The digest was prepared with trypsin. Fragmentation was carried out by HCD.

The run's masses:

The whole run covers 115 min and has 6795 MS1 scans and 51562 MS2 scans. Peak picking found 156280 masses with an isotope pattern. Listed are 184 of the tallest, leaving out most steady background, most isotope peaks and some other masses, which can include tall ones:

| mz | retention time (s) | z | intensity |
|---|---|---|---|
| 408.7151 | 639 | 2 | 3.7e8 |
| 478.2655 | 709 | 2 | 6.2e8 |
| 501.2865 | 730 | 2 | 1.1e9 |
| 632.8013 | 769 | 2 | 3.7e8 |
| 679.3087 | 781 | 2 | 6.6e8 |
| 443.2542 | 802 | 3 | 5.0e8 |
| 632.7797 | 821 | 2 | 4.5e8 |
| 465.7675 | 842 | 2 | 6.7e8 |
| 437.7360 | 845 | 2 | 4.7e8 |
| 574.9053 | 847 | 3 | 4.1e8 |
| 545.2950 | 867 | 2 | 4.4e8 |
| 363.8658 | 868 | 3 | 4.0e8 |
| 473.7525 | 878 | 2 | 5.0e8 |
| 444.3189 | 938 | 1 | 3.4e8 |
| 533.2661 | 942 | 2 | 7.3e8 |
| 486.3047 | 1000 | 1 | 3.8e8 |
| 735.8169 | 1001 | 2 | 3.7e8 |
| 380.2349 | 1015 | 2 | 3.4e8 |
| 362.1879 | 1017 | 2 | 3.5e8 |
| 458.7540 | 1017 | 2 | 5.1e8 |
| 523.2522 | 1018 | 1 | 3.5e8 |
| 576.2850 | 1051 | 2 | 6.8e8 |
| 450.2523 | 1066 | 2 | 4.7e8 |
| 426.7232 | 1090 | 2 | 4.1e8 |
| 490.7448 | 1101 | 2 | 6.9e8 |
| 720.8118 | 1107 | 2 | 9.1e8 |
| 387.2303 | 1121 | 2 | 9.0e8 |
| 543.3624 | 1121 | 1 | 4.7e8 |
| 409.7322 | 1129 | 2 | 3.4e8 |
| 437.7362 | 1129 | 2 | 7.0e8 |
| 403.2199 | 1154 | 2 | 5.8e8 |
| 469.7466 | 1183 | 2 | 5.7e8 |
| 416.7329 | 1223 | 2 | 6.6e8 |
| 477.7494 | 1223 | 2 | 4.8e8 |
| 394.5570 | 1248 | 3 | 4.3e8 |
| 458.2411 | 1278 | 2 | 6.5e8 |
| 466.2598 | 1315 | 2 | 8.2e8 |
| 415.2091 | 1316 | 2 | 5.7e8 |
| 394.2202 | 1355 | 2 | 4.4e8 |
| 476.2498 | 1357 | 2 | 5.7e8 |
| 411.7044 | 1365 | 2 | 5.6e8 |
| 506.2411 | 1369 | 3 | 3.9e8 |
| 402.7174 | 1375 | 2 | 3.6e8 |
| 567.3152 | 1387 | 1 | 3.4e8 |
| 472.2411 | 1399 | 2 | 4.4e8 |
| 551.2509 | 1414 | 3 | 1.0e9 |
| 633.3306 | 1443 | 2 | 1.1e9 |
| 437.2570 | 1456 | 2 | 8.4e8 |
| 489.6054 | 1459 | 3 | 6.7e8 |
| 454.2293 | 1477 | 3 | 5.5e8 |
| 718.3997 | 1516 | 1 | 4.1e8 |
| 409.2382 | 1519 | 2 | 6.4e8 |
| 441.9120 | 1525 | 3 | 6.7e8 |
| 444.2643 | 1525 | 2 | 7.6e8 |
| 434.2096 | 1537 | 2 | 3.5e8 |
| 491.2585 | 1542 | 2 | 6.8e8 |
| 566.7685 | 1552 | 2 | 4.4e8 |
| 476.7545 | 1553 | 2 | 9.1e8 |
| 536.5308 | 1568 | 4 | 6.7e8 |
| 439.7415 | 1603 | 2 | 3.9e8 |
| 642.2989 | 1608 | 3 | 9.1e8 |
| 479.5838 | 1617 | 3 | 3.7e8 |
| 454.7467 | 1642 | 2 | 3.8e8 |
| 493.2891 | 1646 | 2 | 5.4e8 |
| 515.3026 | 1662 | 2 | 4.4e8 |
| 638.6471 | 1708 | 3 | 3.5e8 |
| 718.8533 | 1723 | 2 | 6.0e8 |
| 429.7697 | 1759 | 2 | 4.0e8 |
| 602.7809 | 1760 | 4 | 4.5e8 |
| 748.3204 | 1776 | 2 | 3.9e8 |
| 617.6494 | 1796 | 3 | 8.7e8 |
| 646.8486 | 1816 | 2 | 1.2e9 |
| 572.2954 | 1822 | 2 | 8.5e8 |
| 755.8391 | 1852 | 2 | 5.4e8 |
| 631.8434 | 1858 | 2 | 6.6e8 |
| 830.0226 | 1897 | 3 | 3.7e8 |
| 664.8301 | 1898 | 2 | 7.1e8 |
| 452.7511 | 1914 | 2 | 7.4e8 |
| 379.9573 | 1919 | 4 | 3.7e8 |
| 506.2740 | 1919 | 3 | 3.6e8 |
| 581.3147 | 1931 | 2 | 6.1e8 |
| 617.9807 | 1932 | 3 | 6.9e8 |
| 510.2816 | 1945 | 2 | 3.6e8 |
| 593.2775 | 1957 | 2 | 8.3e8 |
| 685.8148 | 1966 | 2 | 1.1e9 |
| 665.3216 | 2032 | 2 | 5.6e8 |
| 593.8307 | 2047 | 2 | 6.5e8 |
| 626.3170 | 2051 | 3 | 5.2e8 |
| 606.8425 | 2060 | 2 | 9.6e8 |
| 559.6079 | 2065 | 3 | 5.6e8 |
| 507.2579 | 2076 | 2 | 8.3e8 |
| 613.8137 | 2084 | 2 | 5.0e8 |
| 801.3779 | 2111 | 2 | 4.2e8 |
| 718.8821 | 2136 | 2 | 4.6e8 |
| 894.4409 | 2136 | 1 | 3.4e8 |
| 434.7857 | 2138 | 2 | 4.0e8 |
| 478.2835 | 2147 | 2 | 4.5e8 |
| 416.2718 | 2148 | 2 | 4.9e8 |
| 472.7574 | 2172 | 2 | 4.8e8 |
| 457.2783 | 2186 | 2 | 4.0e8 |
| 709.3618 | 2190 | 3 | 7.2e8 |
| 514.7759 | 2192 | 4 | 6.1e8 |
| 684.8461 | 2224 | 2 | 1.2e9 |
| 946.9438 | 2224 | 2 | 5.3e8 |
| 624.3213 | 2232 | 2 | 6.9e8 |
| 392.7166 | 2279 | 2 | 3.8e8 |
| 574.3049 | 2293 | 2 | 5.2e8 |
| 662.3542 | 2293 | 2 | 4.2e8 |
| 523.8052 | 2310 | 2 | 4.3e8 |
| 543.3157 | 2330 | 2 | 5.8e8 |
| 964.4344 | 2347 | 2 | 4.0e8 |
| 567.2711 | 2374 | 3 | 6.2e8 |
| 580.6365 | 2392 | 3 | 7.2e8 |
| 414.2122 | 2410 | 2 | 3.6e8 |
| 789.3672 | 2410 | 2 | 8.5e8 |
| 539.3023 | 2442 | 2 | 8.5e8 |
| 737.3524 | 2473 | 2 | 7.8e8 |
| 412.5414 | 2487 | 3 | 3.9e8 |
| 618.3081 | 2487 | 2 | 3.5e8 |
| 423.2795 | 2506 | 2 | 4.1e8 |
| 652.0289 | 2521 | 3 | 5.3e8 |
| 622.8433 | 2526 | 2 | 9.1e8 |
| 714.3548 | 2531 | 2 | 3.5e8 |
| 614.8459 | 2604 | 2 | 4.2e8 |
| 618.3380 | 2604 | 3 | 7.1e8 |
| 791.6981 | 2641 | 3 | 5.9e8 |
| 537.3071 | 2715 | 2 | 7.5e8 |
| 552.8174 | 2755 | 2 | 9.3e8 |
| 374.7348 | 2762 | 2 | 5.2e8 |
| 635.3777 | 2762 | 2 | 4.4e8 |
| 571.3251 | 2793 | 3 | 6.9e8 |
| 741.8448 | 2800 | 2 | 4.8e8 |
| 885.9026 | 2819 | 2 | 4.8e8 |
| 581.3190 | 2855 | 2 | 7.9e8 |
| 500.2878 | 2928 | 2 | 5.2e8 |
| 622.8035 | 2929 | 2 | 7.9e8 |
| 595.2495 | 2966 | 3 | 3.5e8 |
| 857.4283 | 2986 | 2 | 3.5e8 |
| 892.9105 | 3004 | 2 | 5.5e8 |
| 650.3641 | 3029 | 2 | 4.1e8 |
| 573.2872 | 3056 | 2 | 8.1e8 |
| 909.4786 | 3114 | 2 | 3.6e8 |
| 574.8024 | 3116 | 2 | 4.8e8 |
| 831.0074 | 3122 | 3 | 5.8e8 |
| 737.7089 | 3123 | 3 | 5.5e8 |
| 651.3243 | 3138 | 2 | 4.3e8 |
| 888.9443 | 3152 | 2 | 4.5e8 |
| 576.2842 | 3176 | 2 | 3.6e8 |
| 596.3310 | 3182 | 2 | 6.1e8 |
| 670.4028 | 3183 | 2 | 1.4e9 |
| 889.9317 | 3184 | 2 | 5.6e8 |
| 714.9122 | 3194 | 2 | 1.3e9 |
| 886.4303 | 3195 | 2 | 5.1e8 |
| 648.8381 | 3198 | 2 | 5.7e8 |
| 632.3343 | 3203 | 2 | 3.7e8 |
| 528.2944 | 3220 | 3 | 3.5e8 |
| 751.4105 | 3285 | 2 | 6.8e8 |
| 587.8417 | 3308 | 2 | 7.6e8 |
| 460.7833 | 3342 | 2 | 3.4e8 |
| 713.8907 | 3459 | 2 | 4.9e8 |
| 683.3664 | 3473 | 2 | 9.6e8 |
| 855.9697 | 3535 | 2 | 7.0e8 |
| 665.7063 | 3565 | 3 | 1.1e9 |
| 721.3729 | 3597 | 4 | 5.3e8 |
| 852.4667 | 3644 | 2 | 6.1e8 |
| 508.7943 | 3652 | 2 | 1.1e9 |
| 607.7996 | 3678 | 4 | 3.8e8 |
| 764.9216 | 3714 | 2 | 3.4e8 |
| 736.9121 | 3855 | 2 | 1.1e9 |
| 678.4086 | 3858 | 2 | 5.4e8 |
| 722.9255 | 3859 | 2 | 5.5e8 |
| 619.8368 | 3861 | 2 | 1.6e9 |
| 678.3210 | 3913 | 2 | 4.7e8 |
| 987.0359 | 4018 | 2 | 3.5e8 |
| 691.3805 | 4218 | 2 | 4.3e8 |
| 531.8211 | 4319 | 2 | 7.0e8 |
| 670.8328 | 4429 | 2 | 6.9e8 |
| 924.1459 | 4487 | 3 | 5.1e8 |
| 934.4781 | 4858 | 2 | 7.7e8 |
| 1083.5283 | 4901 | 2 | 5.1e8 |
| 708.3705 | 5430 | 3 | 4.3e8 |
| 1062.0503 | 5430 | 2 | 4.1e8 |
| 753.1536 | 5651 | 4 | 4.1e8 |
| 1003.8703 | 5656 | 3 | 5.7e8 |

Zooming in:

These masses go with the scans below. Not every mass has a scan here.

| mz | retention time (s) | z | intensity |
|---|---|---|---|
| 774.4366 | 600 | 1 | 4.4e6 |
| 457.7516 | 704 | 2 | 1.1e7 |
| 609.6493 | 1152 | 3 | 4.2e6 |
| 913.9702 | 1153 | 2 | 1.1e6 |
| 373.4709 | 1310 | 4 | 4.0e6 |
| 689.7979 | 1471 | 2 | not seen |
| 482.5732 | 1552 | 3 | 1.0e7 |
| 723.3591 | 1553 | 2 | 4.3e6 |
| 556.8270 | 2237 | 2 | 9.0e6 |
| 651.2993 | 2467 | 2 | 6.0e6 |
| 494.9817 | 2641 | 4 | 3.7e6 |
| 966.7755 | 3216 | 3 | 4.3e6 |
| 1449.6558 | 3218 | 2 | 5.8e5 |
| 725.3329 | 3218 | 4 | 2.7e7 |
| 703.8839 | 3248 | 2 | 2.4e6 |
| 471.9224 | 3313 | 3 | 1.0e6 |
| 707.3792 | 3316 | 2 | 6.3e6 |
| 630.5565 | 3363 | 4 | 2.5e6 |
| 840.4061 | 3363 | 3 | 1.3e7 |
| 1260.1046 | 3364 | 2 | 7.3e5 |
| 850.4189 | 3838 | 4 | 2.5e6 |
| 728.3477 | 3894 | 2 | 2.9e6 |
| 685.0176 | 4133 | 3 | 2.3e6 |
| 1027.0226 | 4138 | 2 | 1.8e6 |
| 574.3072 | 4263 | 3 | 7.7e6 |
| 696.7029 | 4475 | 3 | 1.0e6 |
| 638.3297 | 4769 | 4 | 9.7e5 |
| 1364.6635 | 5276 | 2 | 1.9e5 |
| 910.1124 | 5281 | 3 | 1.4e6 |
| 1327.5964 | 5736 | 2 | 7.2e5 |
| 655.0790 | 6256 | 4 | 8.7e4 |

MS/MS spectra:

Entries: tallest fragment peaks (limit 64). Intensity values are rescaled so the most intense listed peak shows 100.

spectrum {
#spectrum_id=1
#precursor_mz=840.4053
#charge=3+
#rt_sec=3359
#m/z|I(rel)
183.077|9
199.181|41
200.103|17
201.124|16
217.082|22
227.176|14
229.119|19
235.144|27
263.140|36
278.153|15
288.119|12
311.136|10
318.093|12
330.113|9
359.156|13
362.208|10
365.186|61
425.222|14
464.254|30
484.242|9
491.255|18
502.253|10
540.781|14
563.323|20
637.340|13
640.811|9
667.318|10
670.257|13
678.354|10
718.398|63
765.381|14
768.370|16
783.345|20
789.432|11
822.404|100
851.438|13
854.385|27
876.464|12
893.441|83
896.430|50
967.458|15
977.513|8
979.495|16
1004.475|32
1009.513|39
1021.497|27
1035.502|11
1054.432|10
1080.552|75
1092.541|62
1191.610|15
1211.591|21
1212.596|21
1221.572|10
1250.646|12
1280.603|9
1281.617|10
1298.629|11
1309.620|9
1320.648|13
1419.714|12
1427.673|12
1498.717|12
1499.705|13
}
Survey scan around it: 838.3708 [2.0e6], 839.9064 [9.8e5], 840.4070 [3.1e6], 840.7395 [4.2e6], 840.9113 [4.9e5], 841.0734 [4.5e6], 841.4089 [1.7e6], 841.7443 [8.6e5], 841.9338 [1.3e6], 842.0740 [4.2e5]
Best candidate: LISGEHMGALAMSEAQAGSDVVSMK - very strong, 99%
Peak labels:
y8 822.404
y9 893.441
b11 1080.552
y11 1092.541
y3 365.186
b9 896.430
a2 199.181
b10 1009.513
y10-NH3 1004.475
y4 464.254
y10 1021.497
internal SE 217.082
b12 M+1 1212.596
b12 1211.591
y5 563.323
internal AQ 200.103
internal IS 201.124
b7 768.370
y2 278.153
y7 765.381
b2 227.176
b11++ 540.781
internal GSDV 359.156
internal SEA 288.119
b14 1427.673
b15 1498.717
b13 1298.629
y6 678.354
y12 1221.572
b13-H2O M+1 1281.617
y10-H2O++ 502.253
b13-H2O++ 640.811
b13-H2O 1280.603

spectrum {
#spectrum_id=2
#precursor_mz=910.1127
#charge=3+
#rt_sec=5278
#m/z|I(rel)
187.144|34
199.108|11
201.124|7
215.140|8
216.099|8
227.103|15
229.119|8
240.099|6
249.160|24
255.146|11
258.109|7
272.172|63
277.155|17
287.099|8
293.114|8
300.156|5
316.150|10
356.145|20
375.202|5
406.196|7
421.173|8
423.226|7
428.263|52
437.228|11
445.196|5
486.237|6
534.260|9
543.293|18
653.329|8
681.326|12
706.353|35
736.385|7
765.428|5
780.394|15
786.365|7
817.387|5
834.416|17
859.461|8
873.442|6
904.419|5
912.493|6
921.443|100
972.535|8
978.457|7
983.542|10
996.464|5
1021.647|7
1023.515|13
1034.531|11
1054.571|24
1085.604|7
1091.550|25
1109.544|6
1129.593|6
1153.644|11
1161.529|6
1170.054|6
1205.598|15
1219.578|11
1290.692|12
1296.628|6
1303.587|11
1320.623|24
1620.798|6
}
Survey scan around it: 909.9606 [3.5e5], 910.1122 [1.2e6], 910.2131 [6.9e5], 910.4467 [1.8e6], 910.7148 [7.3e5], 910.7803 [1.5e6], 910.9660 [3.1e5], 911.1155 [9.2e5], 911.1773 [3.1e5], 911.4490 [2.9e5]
Best candidate: LYEQFVESIDAIDNGISQYDGVPR - very strong, 99%
Peak labels:
y8 921.443
y2 272.172
y4 428.263
y6 706.353
y10 1091.550
a2 249.160
y12 1320.623
y5 543.293
b2 277.155
y7 834.416
y11 1205.598
b6 780.394
b5 681.326
y9 1034.531
y12-NH3 1303.587
y2-NH3 255.146
internal VES 316.150
b4 534.260
internal YE 293.114
internal YEQ 421.173
internal SQ 216.099
internal VE 229.119
a5 653.329
internal DNG 287.099
internal EQ 258.109
b3 406.196
internal SI 201.124
b8-H2O 978.457
internal EQ-H2O 240.099
b9 1109.544
internal ESID 445.196
y7-NH3 817.387
internal QFV 375.202
b8 996.464
internal IDA 300.156

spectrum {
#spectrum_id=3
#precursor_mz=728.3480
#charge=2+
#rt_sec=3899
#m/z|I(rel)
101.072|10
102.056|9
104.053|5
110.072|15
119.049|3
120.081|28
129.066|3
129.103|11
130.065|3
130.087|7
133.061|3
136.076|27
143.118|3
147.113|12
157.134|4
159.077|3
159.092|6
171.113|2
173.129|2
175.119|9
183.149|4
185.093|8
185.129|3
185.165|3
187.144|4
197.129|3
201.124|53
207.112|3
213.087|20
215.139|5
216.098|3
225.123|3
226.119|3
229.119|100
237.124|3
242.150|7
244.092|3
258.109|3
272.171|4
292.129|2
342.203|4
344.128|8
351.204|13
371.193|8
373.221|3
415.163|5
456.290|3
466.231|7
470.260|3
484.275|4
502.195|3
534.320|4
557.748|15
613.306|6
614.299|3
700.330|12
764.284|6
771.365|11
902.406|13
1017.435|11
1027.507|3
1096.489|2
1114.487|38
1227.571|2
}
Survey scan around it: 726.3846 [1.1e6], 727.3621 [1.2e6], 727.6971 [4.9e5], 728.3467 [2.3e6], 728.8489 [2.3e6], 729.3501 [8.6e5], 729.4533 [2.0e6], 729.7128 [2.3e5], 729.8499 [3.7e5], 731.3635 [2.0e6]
Best candidate: VEIPDMASFDGFK - very strong, 99%
Peak labels:
b2 229.119
a2 201.124
y10 1114.487
immonium F 120.081
internal PD 213.087
y10++ 557.748
y8 902.406
y3 351.204
y6 700.330
y1 147.113
y9 1017.435
y1-H2O 129.103
y7 771.365
immonium E 102.056
internal PD-CO 185.093
internal PDM 344.128
y1-NH3 130.087
y4 466.231
immonium M 104.053
internal PDMA 415.163
b3 342.203
internal AS 159.077
internal PDMAS 502.195
y10-H2O 1096.489
y11 1227.571

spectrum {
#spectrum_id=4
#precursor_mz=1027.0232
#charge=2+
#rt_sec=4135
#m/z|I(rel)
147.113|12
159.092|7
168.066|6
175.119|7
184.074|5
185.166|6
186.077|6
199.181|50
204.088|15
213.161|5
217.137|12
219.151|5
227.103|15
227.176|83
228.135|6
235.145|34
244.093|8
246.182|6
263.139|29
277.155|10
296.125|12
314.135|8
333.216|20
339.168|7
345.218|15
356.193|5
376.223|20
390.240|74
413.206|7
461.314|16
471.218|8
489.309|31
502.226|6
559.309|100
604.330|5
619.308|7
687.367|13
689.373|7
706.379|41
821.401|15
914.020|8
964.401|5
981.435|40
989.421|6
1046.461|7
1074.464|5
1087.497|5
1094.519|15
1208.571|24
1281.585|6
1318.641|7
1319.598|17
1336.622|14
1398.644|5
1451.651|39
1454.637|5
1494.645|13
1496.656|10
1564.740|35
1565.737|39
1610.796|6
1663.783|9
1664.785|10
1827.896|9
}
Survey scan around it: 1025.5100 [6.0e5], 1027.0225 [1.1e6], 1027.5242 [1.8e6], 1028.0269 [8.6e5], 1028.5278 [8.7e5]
Best candidate: LIYVLDQNLC[+57.0215]DFPESVK - very strong, 99%
Peak labels:
y5 559.309
b2 227.176
b3 390.240
a2 199.181
y6 706.379
y8 981.435
y13 M+1 1565.737
y12 1451.651
y13 1564.740
internal YV-CO 235.145
b4 489.309
internal YV 263.139
y10 1208.571
internal IYV 376.223
y3 333.216
y11-NH3 1319.598
a4 461.314
y7 821.401
y9 1094.519
internal PE 227.103
y11 1336.622
y1 147.113
internal PES-H2O 296.125
internal IY 277.155
internal PES 314.135
internal LDQN 471.218
internal DQ 244.093
internal PESV 413.206
internal VL-CO 185.166
internal NL 228.135
y2 246.182
internal QNL 356.193
internal VL 213.161

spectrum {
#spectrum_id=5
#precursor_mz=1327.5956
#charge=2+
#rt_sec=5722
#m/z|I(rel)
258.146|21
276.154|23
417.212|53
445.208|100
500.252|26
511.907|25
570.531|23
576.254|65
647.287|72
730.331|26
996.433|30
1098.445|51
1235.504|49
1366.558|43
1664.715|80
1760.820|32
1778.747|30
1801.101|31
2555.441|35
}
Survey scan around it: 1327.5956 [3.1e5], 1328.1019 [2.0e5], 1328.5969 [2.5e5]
Best candidate: unknown

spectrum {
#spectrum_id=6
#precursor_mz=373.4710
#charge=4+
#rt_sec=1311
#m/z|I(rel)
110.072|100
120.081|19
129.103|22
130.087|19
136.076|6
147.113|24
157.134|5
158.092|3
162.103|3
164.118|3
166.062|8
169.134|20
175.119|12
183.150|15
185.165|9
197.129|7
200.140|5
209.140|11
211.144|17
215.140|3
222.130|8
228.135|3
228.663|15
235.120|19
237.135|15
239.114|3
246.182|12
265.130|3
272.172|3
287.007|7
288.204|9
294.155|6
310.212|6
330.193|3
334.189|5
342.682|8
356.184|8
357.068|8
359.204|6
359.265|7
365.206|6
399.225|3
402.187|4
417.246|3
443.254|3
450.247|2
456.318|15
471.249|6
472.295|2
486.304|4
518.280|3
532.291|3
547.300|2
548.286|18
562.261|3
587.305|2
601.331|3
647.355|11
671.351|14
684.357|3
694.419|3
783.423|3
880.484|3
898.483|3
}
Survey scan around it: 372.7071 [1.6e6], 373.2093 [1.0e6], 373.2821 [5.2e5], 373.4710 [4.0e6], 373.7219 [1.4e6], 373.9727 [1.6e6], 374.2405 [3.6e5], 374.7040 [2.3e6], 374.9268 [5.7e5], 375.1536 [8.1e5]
Best candidate: PHVHVNLTHPLVK - very strong, 99%
Peak labels:
immonium H 110.072
y1 147.113
y1-H2O 129.103
b2 235.120
y1-NH3 130.087
internal PL 211.144
y4++ 228.663
y4 456.318
internal PL-CO 183.150
internal HV 237.135
y2 246.182
internal HV-CO 209.140
b6++ 342.682
y3 359.265
internal LT-H2O 197.129
internal PLV 310.212
b4 471.249
internal NL-CO 200.140
b3 334.189
b9++ 518.280
b8-H2O 880.484
internal TH 239.114
y6 694.419
a4 443.254
b7++ 399.225
internal NL 228.135
b8 898.483
b6 684.357
internal LT 215.140
internal VHVN 450.247

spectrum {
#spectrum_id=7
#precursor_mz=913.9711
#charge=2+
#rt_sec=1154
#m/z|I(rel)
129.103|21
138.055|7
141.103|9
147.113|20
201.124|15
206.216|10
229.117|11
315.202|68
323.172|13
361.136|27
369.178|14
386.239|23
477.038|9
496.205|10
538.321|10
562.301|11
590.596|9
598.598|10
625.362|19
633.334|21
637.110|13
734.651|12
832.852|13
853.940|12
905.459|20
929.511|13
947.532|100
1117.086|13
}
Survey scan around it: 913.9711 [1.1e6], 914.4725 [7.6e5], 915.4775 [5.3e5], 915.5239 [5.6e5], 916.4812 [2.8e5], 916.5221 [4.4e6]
Best candidate: EVTGSDYKPGPAPAAAPAK - strong, 90%
Peak labels:
y11 947.532
y3 315.202
internal TGSD 361.136
y4 386.239
y1-H2O 129.103
precursor-NH3++ 905.459
y1 147.113
y7 625.362
a2 201.124
b4-H2O 369.178
internal PGPA 323.172
b2 229.117
y12++ 538.321

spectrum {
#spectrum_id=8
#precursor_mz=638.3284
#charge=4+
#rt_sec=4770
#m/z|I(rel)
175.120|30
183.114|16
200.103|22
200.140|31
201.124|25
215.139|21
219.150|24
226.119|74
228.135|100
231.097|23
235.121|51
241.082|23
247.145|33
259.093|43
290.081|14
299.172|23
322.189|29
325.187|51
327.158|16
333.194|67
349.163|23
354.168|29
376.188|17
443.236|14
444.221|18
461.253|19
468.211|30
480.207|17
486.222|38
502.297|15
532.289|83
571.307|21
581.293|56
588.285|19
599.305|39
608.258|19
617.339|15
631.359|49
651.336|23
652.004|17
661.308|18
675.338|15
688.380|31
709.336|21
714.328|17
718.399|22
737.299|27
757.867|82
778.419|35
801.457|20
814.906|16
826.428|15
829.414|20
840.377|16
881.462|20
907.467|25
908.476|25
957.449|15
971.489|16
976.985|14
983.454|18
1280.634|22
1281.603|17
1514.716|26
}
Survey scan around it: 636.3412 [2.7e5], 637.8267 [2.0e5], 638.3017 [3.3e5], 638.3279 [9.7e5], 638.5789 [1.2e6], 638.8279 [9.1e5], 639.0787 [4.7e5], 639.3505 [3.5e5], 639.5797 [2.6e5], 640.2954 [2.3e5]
Best candidate: EEINLPQVIPHNMQEFVAQWK - very strong, 99%
Peak labels:
internal IN 228.135
y4 532.289
y12++ 757.867
internal PQ 226.119
y2 333.194
b5-H2O 581.293
internal NLP 325.187
internal PH 235.121
y5 631.359
b2 259.093
b5 599.305
b4 486.222
y6 778.419
internal FV 247.145
internal IN-CO 200.140
b4-H2O 468.211
b3-H2O 354.168
y12 1514.716
y7 M+1 908.476
y7 907.467
internal FV-CO 219.150
a2 231.097
internal PHN 349.163
b2-H2O 241.082
internal VAQ 299.172
y16+++ 651.336
internal AQ 200.103
y10 1280.634
y11++ 709.336
a5 571.307
y3 461.253
y3-NH3 444.221
internal EFV 376.188
internal PHNM 480.207

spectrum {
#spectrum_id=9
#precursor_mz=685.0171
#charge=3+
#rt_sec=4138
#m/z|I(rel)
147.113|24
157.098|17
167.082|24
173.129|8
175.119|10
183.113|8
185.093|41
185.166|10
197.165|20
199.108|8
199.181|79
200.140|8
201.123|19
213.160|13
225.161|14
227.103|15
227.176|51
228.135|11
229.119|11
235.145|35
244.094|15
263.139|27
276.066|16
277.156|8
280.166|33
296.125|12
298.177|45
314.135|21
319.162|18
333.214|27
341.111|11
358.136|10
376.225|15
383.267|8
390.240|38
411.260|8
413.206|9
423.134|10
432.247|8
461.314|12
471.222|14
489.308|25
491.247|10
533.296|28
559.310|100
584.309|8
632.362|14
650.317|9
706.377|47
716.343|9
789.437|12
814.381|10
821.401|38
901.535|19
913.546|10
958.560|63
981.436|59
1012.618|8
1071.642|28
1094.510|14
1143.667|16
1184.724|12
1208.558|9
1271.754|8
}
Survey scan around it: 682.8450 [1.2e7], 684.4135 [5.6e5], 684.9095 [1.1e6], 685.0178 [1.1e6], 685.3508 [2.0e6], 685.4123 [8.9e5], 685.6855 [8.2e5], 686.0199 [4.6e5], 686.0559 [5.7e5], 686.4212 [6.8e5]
Same neutral mass as scan 4, in a different charge state and at about the same time. Shared peaks include scan 4's y1, y3, y5, y6, y7, y8, y9 and y10.
Best candidate: LIYVLDQNLC[+57.0215]DFPESVK - very strong, 99%
Peak labels:
y5 559.310
a2 199.181
y8 981.436
b2 227.176
y6 706.377
b3 390.240
y7 821.401
y3 333.214
b4 489.308
y1 147.113
internal PES 314.135
internal IYV 376.225
internal LDQN 471.222
y9 1094.510
a4 461.314
internal PES-H2O 296.125
internal C[+57.0215]DF 423.134
internal DQN 358.136
internal YVLD 491.247
y10 1208.558
internal PESV 413.206

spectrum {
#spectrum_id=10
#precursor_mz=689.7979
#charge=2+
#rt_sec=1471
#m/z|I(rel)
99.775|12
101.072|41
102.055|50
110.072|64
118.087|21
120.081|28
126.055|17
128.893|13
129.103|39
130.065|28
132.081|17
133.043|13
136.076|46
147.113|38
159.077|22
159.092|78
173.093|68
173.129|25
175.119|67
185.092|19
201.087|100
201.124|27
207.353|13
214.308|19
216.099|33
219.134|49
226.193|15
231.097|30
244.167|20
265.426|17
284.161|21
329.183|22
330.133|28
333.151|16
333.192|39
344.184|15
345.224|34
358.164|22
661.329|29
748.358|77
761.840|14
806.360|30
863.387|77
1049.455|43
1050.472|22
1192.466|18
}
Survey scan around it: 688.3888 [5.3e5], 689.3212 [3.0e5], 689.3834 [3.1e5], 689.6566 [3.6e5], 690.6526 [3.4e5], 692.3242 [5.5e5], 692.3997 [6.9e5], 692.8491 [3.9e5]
Best candidate: AEEWDSSNDAVR - very strong, 99%
Peak labels:
b2 201.087
immonium W 159.092
y7 748.358
y8 863.387
a2 173.093
y1 175.119
immonium E 102.055
y9 1049.455
y3 345.224
y6 661.329
b3 330.133

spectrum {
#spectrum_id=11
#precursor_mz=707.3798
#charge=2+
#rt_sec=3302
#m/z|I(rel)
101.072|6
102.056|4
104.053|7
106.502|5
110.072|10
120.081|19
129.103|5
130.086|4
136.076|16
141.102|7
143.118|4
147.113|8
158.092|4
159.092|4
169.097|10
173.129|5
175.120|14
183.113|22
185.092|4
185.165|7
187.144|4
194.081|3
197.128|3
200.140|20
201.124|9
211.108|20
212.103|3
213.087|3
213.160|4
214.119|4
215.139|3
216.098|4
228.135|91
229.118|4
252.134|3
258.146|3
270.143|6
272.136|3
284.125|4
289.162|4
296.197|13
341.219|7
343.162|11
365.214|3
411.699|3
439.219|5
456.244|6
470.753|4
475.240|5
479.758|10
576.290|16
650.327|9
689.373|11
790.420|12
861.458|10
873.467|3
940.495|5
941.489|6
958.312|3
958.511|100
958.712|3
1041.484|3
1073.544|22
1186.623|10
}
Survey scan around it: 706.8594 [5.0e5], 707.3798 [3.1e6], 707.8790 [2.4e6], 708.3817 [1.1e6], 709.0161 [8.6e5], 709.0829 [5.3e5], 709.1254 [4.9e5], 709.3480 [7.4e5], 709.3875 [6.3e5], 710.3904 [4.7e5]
Best candidate: LNIDPATITWNR - very strong, 99%
Peak labels:
y8 958.511
b2 228.135
y9 1073.544
b2-NH3 211.108
a2 200.140
y4 576.290
y1 175.120
y6 790.420
y5 689.373
internal NID 343.162
y7 861.458
internal PA 169.097
y8++ 479.758
y10 1186.623
internal ID-CO 201.124
b3 341.219
internal PA-CO 141.102
y8-NH3 941.489
internal PAT 270.143
b4 456.244
y3 475.240
b4-NH3 439.219
y8-H2O 940.495
immonium W 159.092
internal DPA 284.125
internal TI-CO 187.144
y8-H2O++ 470.753
y1-NH3 158.092
y2 289.162
internal ID 229.118
internal DP-CO 185.092
internal TI-H2O 197.128
internal PAT-H2O 252.134
internal DP 213.087
y2-NH3 272.136
internal TI 215.139

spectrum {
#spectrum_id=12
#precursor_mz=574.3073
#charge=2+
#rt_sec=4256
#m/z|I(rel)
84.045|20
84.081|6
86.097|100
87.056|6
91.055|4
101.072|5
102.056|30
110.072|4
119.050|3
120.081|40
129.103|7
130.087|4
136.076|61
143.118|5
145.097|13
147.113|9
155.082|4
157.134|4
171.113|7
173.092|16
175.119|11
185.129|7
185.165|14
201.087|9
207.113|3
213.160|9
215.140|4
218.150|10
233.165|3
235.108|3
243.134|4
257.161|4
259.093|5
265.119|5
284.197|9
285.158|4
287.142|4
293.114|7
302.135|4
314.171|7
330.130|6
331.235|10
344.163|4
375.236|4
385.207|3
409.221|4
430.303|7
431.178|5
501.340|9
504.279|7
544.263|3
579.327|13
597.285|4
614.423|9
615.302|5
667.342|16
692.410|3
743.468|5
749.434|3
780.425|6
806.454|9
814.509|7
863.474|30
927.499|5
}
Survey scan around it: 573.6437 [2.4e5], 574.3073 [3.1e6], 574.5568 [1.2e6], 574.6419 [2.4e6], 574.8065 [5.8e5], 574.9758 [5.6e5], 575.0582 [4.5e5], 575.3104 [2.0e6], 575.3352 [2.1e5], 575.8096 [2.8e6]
Best candidate: TEAEIAMLAAK - very weak, 35%; or TAEELVESLR at M+1 - very weak, 30%; or TAEEIAMLAAK - very weak, 5%
Peak labels for the leading candidate:
immonium L/I 86.097
immonium E 102.056
immonium E-H2O 84.045
y2 218.150
y1 147.113
y1-H2O 129.103
internal AEI 314.171
immonium K-NH3 84.081
internal EAE 330.130
b6 615.302
b4 431.178
y1-NH3 130.087
b6-H2O 597.285
b3 302.135
b5 544.263
internal AEIA 385.207

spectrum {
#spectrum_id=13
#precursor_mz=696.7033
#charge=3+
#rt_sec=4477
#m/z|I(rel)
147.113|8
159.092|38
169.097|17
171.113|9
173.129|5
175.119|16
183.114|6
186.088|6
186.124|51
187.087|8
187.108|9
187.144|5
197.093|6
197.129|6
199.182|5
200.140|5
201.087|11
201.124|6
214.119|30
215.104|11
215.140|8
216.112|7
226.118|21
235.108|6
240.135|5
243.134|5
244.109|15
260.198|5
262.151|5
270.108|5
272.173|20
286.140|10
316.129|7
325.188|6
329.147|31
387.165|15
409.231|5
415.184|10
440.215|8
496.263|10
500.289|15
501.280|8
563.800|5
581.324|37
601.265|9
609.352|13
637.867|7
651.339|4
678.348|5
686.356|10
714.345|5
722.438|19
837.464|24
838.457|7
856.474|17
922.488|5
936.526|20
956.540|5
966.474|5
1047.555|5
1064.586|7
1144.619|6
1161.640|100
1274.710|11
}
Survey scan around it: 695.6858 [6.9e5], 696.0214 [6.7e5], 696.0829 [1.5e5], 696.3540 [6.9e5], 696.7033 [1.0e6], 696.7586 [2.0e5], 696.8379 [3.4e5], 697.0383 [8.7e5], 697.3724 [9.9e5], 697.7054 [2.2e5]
Best candidate: NVDVAEWLPQVDILSHPR - very strong, 99%
Peak labels:
y10 1161.640
a2 186.124
immonium W 159.092
y10++ 581.324
b3 329.147
b2 214.119
y7 837.464
internal PQ 226.118
y2 272.173
y8 936.526
y6 722.438
y1 175.119
internal AEW 387.165
y5 609.352
y11 1274.710
internal AE 201.087
internal VD 215.104
y4 496.263
internal DVAE 415.184
internal DVA 286.140
internal VD-CO 187.108
internal VA 171.113
internal PQVD 440.215
internal EW 316.129
y9 1064.586
y11++ 637.867
internal LS 201.124
b2-NH3 197.093
y10-NH3 1144.619
internal PQV 325.188
internal LS-H2O 183.114
y9-NH3 1047.555
internal LS-CO 173.129
y3 409.231

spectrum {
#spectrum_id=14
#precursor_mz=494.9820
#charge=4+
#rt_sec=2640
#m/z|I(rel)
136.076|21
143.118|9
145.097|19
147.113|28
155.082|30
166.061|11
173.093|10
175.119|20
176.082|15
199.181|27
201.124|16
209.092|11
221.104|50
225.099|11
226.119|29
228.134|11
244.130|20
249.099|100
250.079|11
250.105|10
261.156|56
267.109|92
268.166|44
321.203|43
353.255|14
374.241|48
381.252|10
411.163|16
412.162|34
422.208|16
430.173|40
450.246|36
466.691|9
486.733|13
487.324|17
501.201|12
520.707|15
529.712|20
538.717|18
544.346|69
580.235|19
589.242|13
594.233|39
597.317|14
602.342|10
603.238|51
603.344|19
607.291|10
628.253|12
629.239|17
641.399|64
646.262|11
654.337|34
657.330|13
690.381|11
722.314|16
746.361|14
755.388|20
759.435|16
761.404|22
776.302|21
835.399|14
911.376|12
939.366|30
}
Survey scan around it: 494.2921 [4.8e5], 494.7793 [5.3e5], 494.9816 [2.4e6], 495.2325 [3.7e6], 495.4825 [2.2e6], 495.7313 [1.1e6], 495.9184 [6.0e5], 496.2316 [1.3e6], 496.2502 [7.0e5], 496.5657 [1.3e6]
Best candidate: EHYFSMHSGEMPGLLNK - very strong, 99%
Peak labels:
b2-H2O 249.099
b2 267.109
y5 544.346
y6 641.399
y2 261.156
b10++ 603.238
y3 374.241
internal PGL 268.166
y6++ 321.203
b3 430.173
b10-H2O++ 594.233
b3-H2O 412.162
internal PG 155.082
y1 147.113
immonium Y 136.076
b9-H2O++ 529.712
y2-NH3 244.130
b9++ 538.717
y4 487.324
internal HSGE 411.163
b8-H2O++ 501.201
b5-H2O 646.262
internal HS 225.099
internal LN 228.134
internal PGLL 381.252
b7++ 466.691

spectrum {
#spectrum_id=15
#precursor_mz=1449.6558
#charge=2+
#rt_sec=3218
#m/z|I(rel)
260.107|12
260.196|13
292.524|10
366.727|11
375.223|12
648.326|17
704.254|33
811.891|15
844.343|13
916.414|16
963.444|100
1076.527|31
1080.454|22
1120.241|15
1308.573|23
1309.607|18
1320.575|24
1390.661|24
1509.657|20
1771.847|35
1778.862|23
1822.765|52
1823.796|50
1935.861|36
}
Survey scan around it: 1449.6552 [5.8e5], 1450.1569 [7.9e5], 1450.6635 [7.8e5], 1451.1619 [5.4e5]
Best candidate: VC[+57.0215]VFGDQHHLDEAAAGDIPSMSADDLK - strong, 90%
Peak labels:
y9 963.444
b17 1822.765
b18 1935.861
y10 1076.527
y14 1390.661
b11 1308.573
b9 1080.454
y6 648.326
y2 260.196
y3 375.223
b2 260.107

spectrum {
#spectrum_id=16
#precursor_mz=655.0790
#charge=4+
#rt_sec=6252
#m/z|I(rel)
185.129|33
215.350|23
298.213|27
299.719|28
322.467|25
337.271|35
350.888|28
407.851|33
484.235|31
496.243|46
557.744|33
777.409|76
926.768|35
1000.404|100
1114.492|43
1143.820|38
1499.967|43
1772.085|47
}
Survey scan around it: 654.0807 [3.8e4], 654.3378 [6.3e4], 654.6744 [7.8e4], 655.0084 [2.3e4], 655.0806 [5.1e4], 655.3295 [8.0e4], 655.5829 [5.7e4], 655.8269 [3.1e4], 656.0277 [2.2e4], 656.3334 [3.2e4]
Best candidate: GELHGDFEDLILALMDAPAIYDAK - weak, 60%
Peak labels:
b9 1000.404
y7 777.409
y4 496.243
internal ILA 298.213

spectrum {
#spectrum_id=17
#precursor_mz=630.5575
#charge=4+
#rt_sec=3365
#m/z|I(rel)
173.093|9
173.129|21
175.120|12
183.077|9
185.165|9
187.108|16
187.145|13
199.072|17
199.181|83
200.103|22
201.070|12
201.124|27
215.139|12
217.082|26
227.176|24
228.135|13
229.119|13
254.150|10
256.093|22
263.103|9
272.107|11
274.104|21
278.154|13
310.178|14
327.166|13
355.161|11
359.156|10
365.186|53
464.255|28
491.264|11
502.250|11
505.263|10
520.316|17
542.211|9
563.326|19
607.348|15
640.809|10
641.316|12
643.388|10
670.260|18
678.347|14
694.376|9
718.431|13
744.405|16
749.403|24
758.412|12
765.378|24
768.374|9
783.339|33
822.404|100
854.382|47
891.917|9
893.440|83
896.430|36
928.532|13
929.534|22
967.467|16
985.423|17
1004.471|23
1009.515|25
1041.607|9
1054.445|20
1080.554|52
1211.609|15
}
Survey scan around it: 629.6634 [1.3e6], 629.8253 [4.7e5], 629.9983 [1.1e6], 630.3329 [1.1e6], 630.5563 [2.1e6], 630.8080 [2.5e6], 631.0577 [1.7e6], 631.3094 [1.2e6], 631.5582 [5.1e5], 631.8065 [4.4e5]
Same neutral mass as scan 1, at another charge and at about the same time. Shared peaks include scan 1's y2, y3, y4, y5, y6, y7, y8 and y9.
Best candidate: LISGEHMGALAMSEAQAGSDVVSMK - very strong, 99%
Peak labels:
y8 822.404
y9 893.440
a2 199.181
y3 365.186
b11 1080.554
b9 896.430
y4 464.255
internal IS 201.124
internal SE 217.082
b10 1009.515
y7 765.378
b2 227.176
y10-NH3 1004.471
internal AQ 200.103
internal SGE-H2O 256.093
internal SGE 274.104
internal IS-CO 173.129
y5 563.326
internal SE-H2O 199.072
internal VS 187.108
y6 678.347
y2 278.154
b13-H2O++ M+1 641.316
y10-H2O++ 502.250
b13-H2O++ 640.809
internal GSDV 359.156
b10++ 505.263
b7 768.374

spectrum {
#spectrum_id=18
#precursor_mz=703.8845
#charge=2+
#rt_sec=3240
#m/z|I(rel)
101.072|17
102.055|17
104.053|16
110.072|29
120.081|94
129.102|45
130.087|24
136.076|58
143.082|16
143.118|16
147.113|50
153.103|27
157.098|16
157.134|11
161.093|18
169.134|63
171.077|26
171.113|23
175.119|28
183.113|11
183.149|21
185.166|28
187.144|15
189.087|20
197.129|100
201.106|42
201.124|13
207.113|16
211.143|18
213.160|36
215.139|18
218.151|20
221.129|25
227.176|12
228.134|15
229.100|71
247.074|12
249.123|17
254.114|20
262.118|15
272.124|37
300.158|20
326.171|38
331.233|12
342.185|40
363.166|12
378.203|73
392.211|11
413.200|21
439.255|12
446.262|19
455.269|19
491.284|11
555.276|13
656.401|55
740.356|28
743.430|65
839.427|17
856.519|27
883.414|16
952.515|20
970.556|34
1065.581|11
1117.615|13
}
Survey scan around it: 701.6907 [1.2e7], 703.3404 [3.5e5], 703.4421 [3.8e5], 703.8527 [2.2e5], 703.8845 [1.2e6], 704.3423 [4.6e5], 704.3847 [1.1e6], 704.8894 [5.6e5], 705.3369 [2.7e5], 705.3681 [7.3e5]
Best candidate: PMILLVGQYSTGK - strong, 90%
Peak labels:
b2 229.100
immonium Y 136.076
y1 147.113
y1-H2O 129.102
a2 201.106
b3 342.185
y7 740.356
y1-NH3 130.087
y9 952.515
b4 455.269
y8 839.427
immonium Q 101.072
immonium M 104.053
y5 555.276
y10 1065.581
y4 392.211

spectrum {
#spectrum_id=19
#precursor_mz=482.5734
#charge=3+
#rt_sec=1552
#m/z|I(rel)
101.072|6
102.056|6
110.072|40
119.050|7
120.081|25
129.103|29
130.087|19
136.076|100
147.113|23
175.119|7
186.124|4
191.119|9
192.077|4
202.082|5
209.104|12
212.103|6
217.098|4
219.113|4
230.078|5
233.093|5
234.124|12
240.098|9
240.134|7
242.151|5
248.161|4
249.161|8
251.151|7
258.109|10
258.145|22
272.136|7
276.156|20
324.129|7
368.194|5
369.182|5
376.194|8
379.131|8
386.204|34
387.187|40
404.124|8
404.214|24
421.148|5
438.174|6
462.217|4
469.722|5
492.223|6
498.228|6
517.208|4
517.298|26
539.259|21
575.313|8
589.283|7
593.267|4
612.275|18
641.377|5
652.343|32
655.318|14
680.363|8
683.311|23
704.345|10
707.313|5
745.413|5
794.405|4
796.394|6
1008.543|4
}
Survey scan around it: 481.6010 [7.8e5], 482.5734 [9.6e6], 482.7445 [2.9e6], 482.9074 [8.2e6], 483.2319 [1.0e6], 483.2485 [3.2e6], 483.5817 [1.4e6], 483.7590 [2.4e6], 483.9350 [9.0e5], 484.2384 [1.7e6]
Best candidate: NDAHLTNYIQEK - very strong, 99%
Peak labels:
immonium Y 136.076
y3-NH3 387.187
immonium H 110.072
y3-H2O 386.204
y1-H2O 129.103
y4 517.298
y3 404.214
y1 147.113
y2-H2O 258.145
y2 276.156
y1-NH3 130.087
internal AH 209.104
internal QE 258.109
internal QE-H2O 240.098
y5 680.363
internal DAH 324.129
internal HL 251.151
immonium E 102.056
immonium Q 101.072
b4 438.174
a2 202.082
internal IQ 242.151
b4-NH3 421.148
b2 230.078
y6 794.405
y8 1008.543

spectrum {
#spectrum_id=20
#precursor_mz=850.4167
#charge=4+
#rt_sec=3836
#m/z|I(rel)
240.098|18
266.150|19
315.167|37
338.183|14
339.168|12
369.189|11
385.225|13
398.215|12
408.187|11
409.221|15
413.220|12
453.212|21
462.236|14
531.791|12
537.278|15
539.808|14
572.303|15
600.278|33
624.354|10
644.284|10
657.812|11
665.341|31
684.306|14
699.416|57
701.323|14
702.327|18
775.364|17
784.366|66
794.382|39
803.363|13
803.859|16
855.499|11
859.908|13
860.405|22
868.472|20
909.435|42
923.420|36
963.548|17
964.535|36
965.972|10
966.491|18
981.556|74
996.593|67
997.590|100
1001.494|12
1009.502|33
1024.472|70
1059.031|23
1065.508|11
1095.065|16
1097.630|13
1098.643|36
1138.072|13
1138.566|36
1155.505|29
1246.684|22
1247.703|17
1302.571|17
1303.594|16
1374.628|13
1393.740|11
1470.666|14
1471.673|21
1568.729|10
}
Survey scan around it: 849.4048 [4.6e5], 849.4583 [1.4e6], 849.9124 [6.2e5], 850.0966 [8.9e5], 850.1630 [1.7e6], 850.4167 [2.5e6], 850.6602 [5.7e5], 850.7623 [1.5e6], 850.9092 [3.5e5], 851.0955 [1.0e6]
Best candidate: SQVFSTAADSQSAVSIVIYEGERPMVMDNHK at M+2 - strong, 90%
Peak labels:
y15++ 909.435
b3 315.167
y20++ M+1 1138.566
y17++ 1009.502
y18++ 1059.031
y14++ M+1 860.405
b8-NH3 775.364
y13++ M+1 803.859
b4 462.236
y14++ 859.908
y13++ 803.363
y20++ 1138.072
y3 398.215
y16++ 965.972
y5 644.284

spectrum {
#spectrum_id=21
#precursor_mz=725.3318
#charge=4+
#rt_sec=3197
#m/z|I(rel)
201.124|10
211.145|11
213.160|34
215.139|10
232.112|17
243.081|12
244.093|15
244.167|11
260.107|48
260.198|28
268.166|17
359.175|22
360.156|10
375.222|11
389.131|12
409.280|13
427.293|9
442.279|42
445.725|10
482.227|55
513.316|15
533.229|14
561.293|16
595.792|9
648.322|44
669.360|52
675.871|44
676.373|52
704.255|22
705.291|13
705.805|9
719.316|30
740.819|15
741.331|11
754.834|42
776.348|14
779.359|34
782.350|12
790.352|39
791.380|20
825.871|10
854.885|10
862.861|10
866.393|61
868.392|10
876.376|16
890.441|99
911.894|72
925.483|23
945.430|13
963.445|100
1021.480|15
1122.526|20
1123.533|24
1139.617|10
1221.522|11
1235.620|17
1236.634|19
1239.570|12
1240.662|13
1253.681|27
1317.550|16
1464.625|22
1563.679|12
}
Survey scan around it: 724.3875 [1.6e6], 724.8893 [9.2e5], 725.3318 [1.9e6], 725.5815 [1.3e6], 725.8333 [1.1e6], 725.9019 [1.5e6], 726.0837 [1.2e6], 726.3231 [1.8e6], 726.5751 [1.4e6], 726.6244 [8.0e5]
Same neutral mass as scan 15, at another charge and at about the same time. The peaks in common include that scan's b2, y2, y3, y6 and y9.
Best candidate: VC[+57.0215]VFGDQHHLDEAAAGDIPSMSADDLK - very strong, 99%
Peak labels:
y9 963.445
b17++ 911.894
y8 866.393
y9++ 482.227
b2 260.107
y6 648.322
b13++ 754.834
b14++ 790.352
y7 779.359
b12++ 719.316
y2 260.198
b3 359.175
a2 232.112
y5 561.293
internal DQ 244.093
y9-H2O 945.430
internal SADD 389.131
y3 375.222
internal IP 211.145
b15++ 825.871

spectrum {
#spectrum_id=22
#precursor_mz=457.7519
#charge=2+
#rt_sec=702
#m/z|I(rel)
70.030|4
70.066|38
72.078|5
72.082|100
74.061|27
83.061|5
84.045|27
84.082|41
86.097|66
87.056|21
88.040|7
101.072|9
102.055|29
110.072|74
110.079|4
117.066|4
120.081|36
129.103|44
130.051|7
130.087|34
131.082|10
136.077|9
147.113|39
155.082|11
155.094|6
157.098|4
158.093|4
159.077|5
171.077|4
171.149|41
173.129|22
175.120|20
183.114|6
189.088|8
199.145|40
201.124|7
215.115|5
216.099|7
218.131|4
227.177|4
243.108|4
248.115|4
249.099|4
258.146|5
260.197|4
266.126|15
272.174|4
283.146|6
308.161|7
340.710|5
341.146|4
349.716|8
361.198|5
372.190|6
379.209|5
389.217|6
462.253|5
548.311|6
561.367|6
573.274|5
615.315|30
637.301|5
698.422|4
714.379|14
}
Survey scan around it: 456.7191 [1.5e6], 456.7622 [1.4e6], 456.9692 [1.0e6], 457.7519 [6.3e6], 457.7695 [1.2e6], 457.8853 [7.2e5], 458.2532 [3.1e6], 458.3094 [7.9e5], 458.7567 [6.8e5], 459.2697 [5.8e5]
Best candidate: SEHTSLLK - weak, 45%
Peak labels:
immonium H 110.072
immonium L/I 86.097
y1-H2O 129.103
immonium K-NH3 84.082
y1 147.113
y1-NH3 130.087
immonium E 102.055
immonium E-H2O 84.045
immonium T 74.061
a2 189.088
y6++ 349.716
y5 561.367
y6-H2O++ 340.710
b6-H2O 637.301
y5-H2O++ 272.174
y6 698.422
y2 260.197

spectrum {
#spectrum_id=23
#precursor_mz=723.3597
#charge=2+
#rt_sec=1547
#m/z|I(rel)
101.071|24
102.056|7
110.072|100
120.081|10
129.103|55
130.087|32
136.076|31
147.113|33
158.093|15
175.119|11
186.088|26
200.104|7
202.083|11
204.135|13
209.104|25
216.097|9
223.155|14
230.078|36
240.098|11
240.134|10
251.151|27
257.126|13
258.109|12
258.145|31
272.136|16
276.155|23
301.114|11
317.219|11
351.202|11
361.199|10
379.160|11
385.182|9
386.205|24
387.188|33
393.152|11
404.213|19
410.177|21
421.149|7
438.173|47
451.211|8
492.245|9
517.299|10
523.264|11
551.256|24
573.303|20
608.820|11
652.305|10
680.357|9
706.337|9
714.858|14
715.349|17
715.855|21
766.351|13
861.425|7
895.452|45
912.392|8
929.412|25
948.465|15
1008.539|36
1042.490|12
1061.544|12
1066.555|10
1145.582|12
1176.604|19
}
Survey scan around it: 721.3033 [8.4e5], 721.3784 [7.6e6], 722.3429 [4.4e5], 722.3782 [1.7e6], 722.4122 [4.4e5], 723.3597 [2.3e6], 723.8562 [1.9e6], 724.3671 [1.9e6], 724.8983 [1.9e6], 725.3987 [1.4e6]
Same neutral mass as scan 19, in a different charge state and at about the same time. Shared peaks include scan 19's b2, b4, y1, y2, y3, y4, y5 and y8.
Best candidate: NDAHLTNYIQEK - very strong, 99%
Peak labels:
immonium H 110.072
y1-H2O 129.103
b4 438.173
y7 895.452
y8 1008.539
b2 230.078
y1 147.113
y3-NH3 387.188
y1-NH3 130.087
immonium Y 136.076
y2-H2O 258.145
internal HL 251.151
b8 929.412
internal AH 209.104
immonium Q 101.071
y3-H2O 386.205
b5 551.256
y2 276.155
a4 410.177
y9++ 573.303
y3 404.213
internal HL-CO 223.155
b7 766.351
internal QE 258.109
b9 1042.490
y9 1145.582
b3 301.114
internal QE-H2O 240.098
internal TNY 379.160
a5 523.264
a2 202.083
y10++ 608.820
y4 517.299
b6 652.305
internal LTNY 492.245
internal TN 216.097
y5 680.357
b8-NH3 912.392
b4-NH3 421.149
immonium E 102.056

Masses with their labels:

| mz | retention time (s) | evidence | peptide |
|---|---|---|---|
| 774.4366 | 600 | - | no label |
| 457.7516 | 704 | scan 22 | SEHTSLLK (only a guess) |
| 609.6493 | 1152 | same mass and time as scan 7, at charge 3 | EVTGSDYKPGPAPAAAPAK |
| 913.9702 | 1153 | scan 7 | EVTGSDYKPGPAPAAAPAK |
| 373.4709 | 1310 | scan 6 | PHVHVNLTHPLVK |
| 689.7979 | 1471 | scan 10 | AEEWDSSNDAVR |
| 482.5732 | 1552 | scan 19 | NDAHLTNYIQEK |
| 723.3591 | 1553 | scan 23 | NDAHLTNYIQEK |
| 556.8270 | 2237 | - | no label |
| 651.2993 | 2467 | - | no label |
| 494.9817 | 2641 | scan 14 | EHYFSMHSGEMPGLLNK |
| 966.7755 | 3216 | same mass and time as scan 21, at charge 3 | VC[+57.0215]VFGDQHHLDEAAAGDIPSMSADDLK |
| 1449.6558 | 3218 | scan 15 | VC[+57.0215]VFGDQHHLDEAAAGDIPSMSADDLK |
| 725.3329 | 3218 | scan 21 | VC[+57.0215]VFGDQHHLDEAAAGDIPSMSADDLK |
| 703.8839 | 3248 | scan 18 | PMILLVGQYSTGK |
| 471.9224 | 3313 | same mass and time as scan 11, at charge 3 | LNIDPATITWNR |
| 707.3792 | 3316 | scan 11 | LNIDPATITWNR |
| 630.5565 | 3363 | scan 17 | LISGEHMGALAMSEAQAGSDVVSMK |
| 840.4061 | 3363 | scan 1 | LISGEHMGALAMSEAQAGSDVVSMK |
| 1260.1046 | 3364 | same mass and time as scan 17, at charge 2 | LISGEHMGALAMSEAQAGSDVVSMK |
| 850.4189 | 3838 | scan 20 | SQVFSTAADSQSAVSIVIYEGERPMVMDNHK at M+2 |
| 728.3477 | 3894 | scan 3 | VEIPDMASFDGFK |
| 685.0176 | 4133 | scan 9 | LIYVLDQNLC[+57.0215]DFPESVK |
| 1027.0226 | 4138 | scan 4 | LIYVLDQNLC[+57.0215]DFPESVK |
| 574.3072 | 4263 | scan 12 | TEAEIAMLAAK (only a guess) |
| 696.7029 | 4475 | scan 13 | NVDVAEWLPQVDILSHPR |
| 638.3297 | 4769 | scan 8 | EEINLPQVIPHNMQEFVAQWK |
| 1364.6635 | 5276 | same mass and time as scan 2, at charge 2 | LYEQFVESIDAIDNGISQYDGVPR |
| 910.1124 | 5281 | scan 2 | LYEQFVESIDAIDNGISQYDGVPR |
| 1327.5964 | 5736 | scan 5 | no label |
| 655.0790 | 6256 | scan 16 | GELHGDFEDLILALMDAPAIYDAK (uncertain) |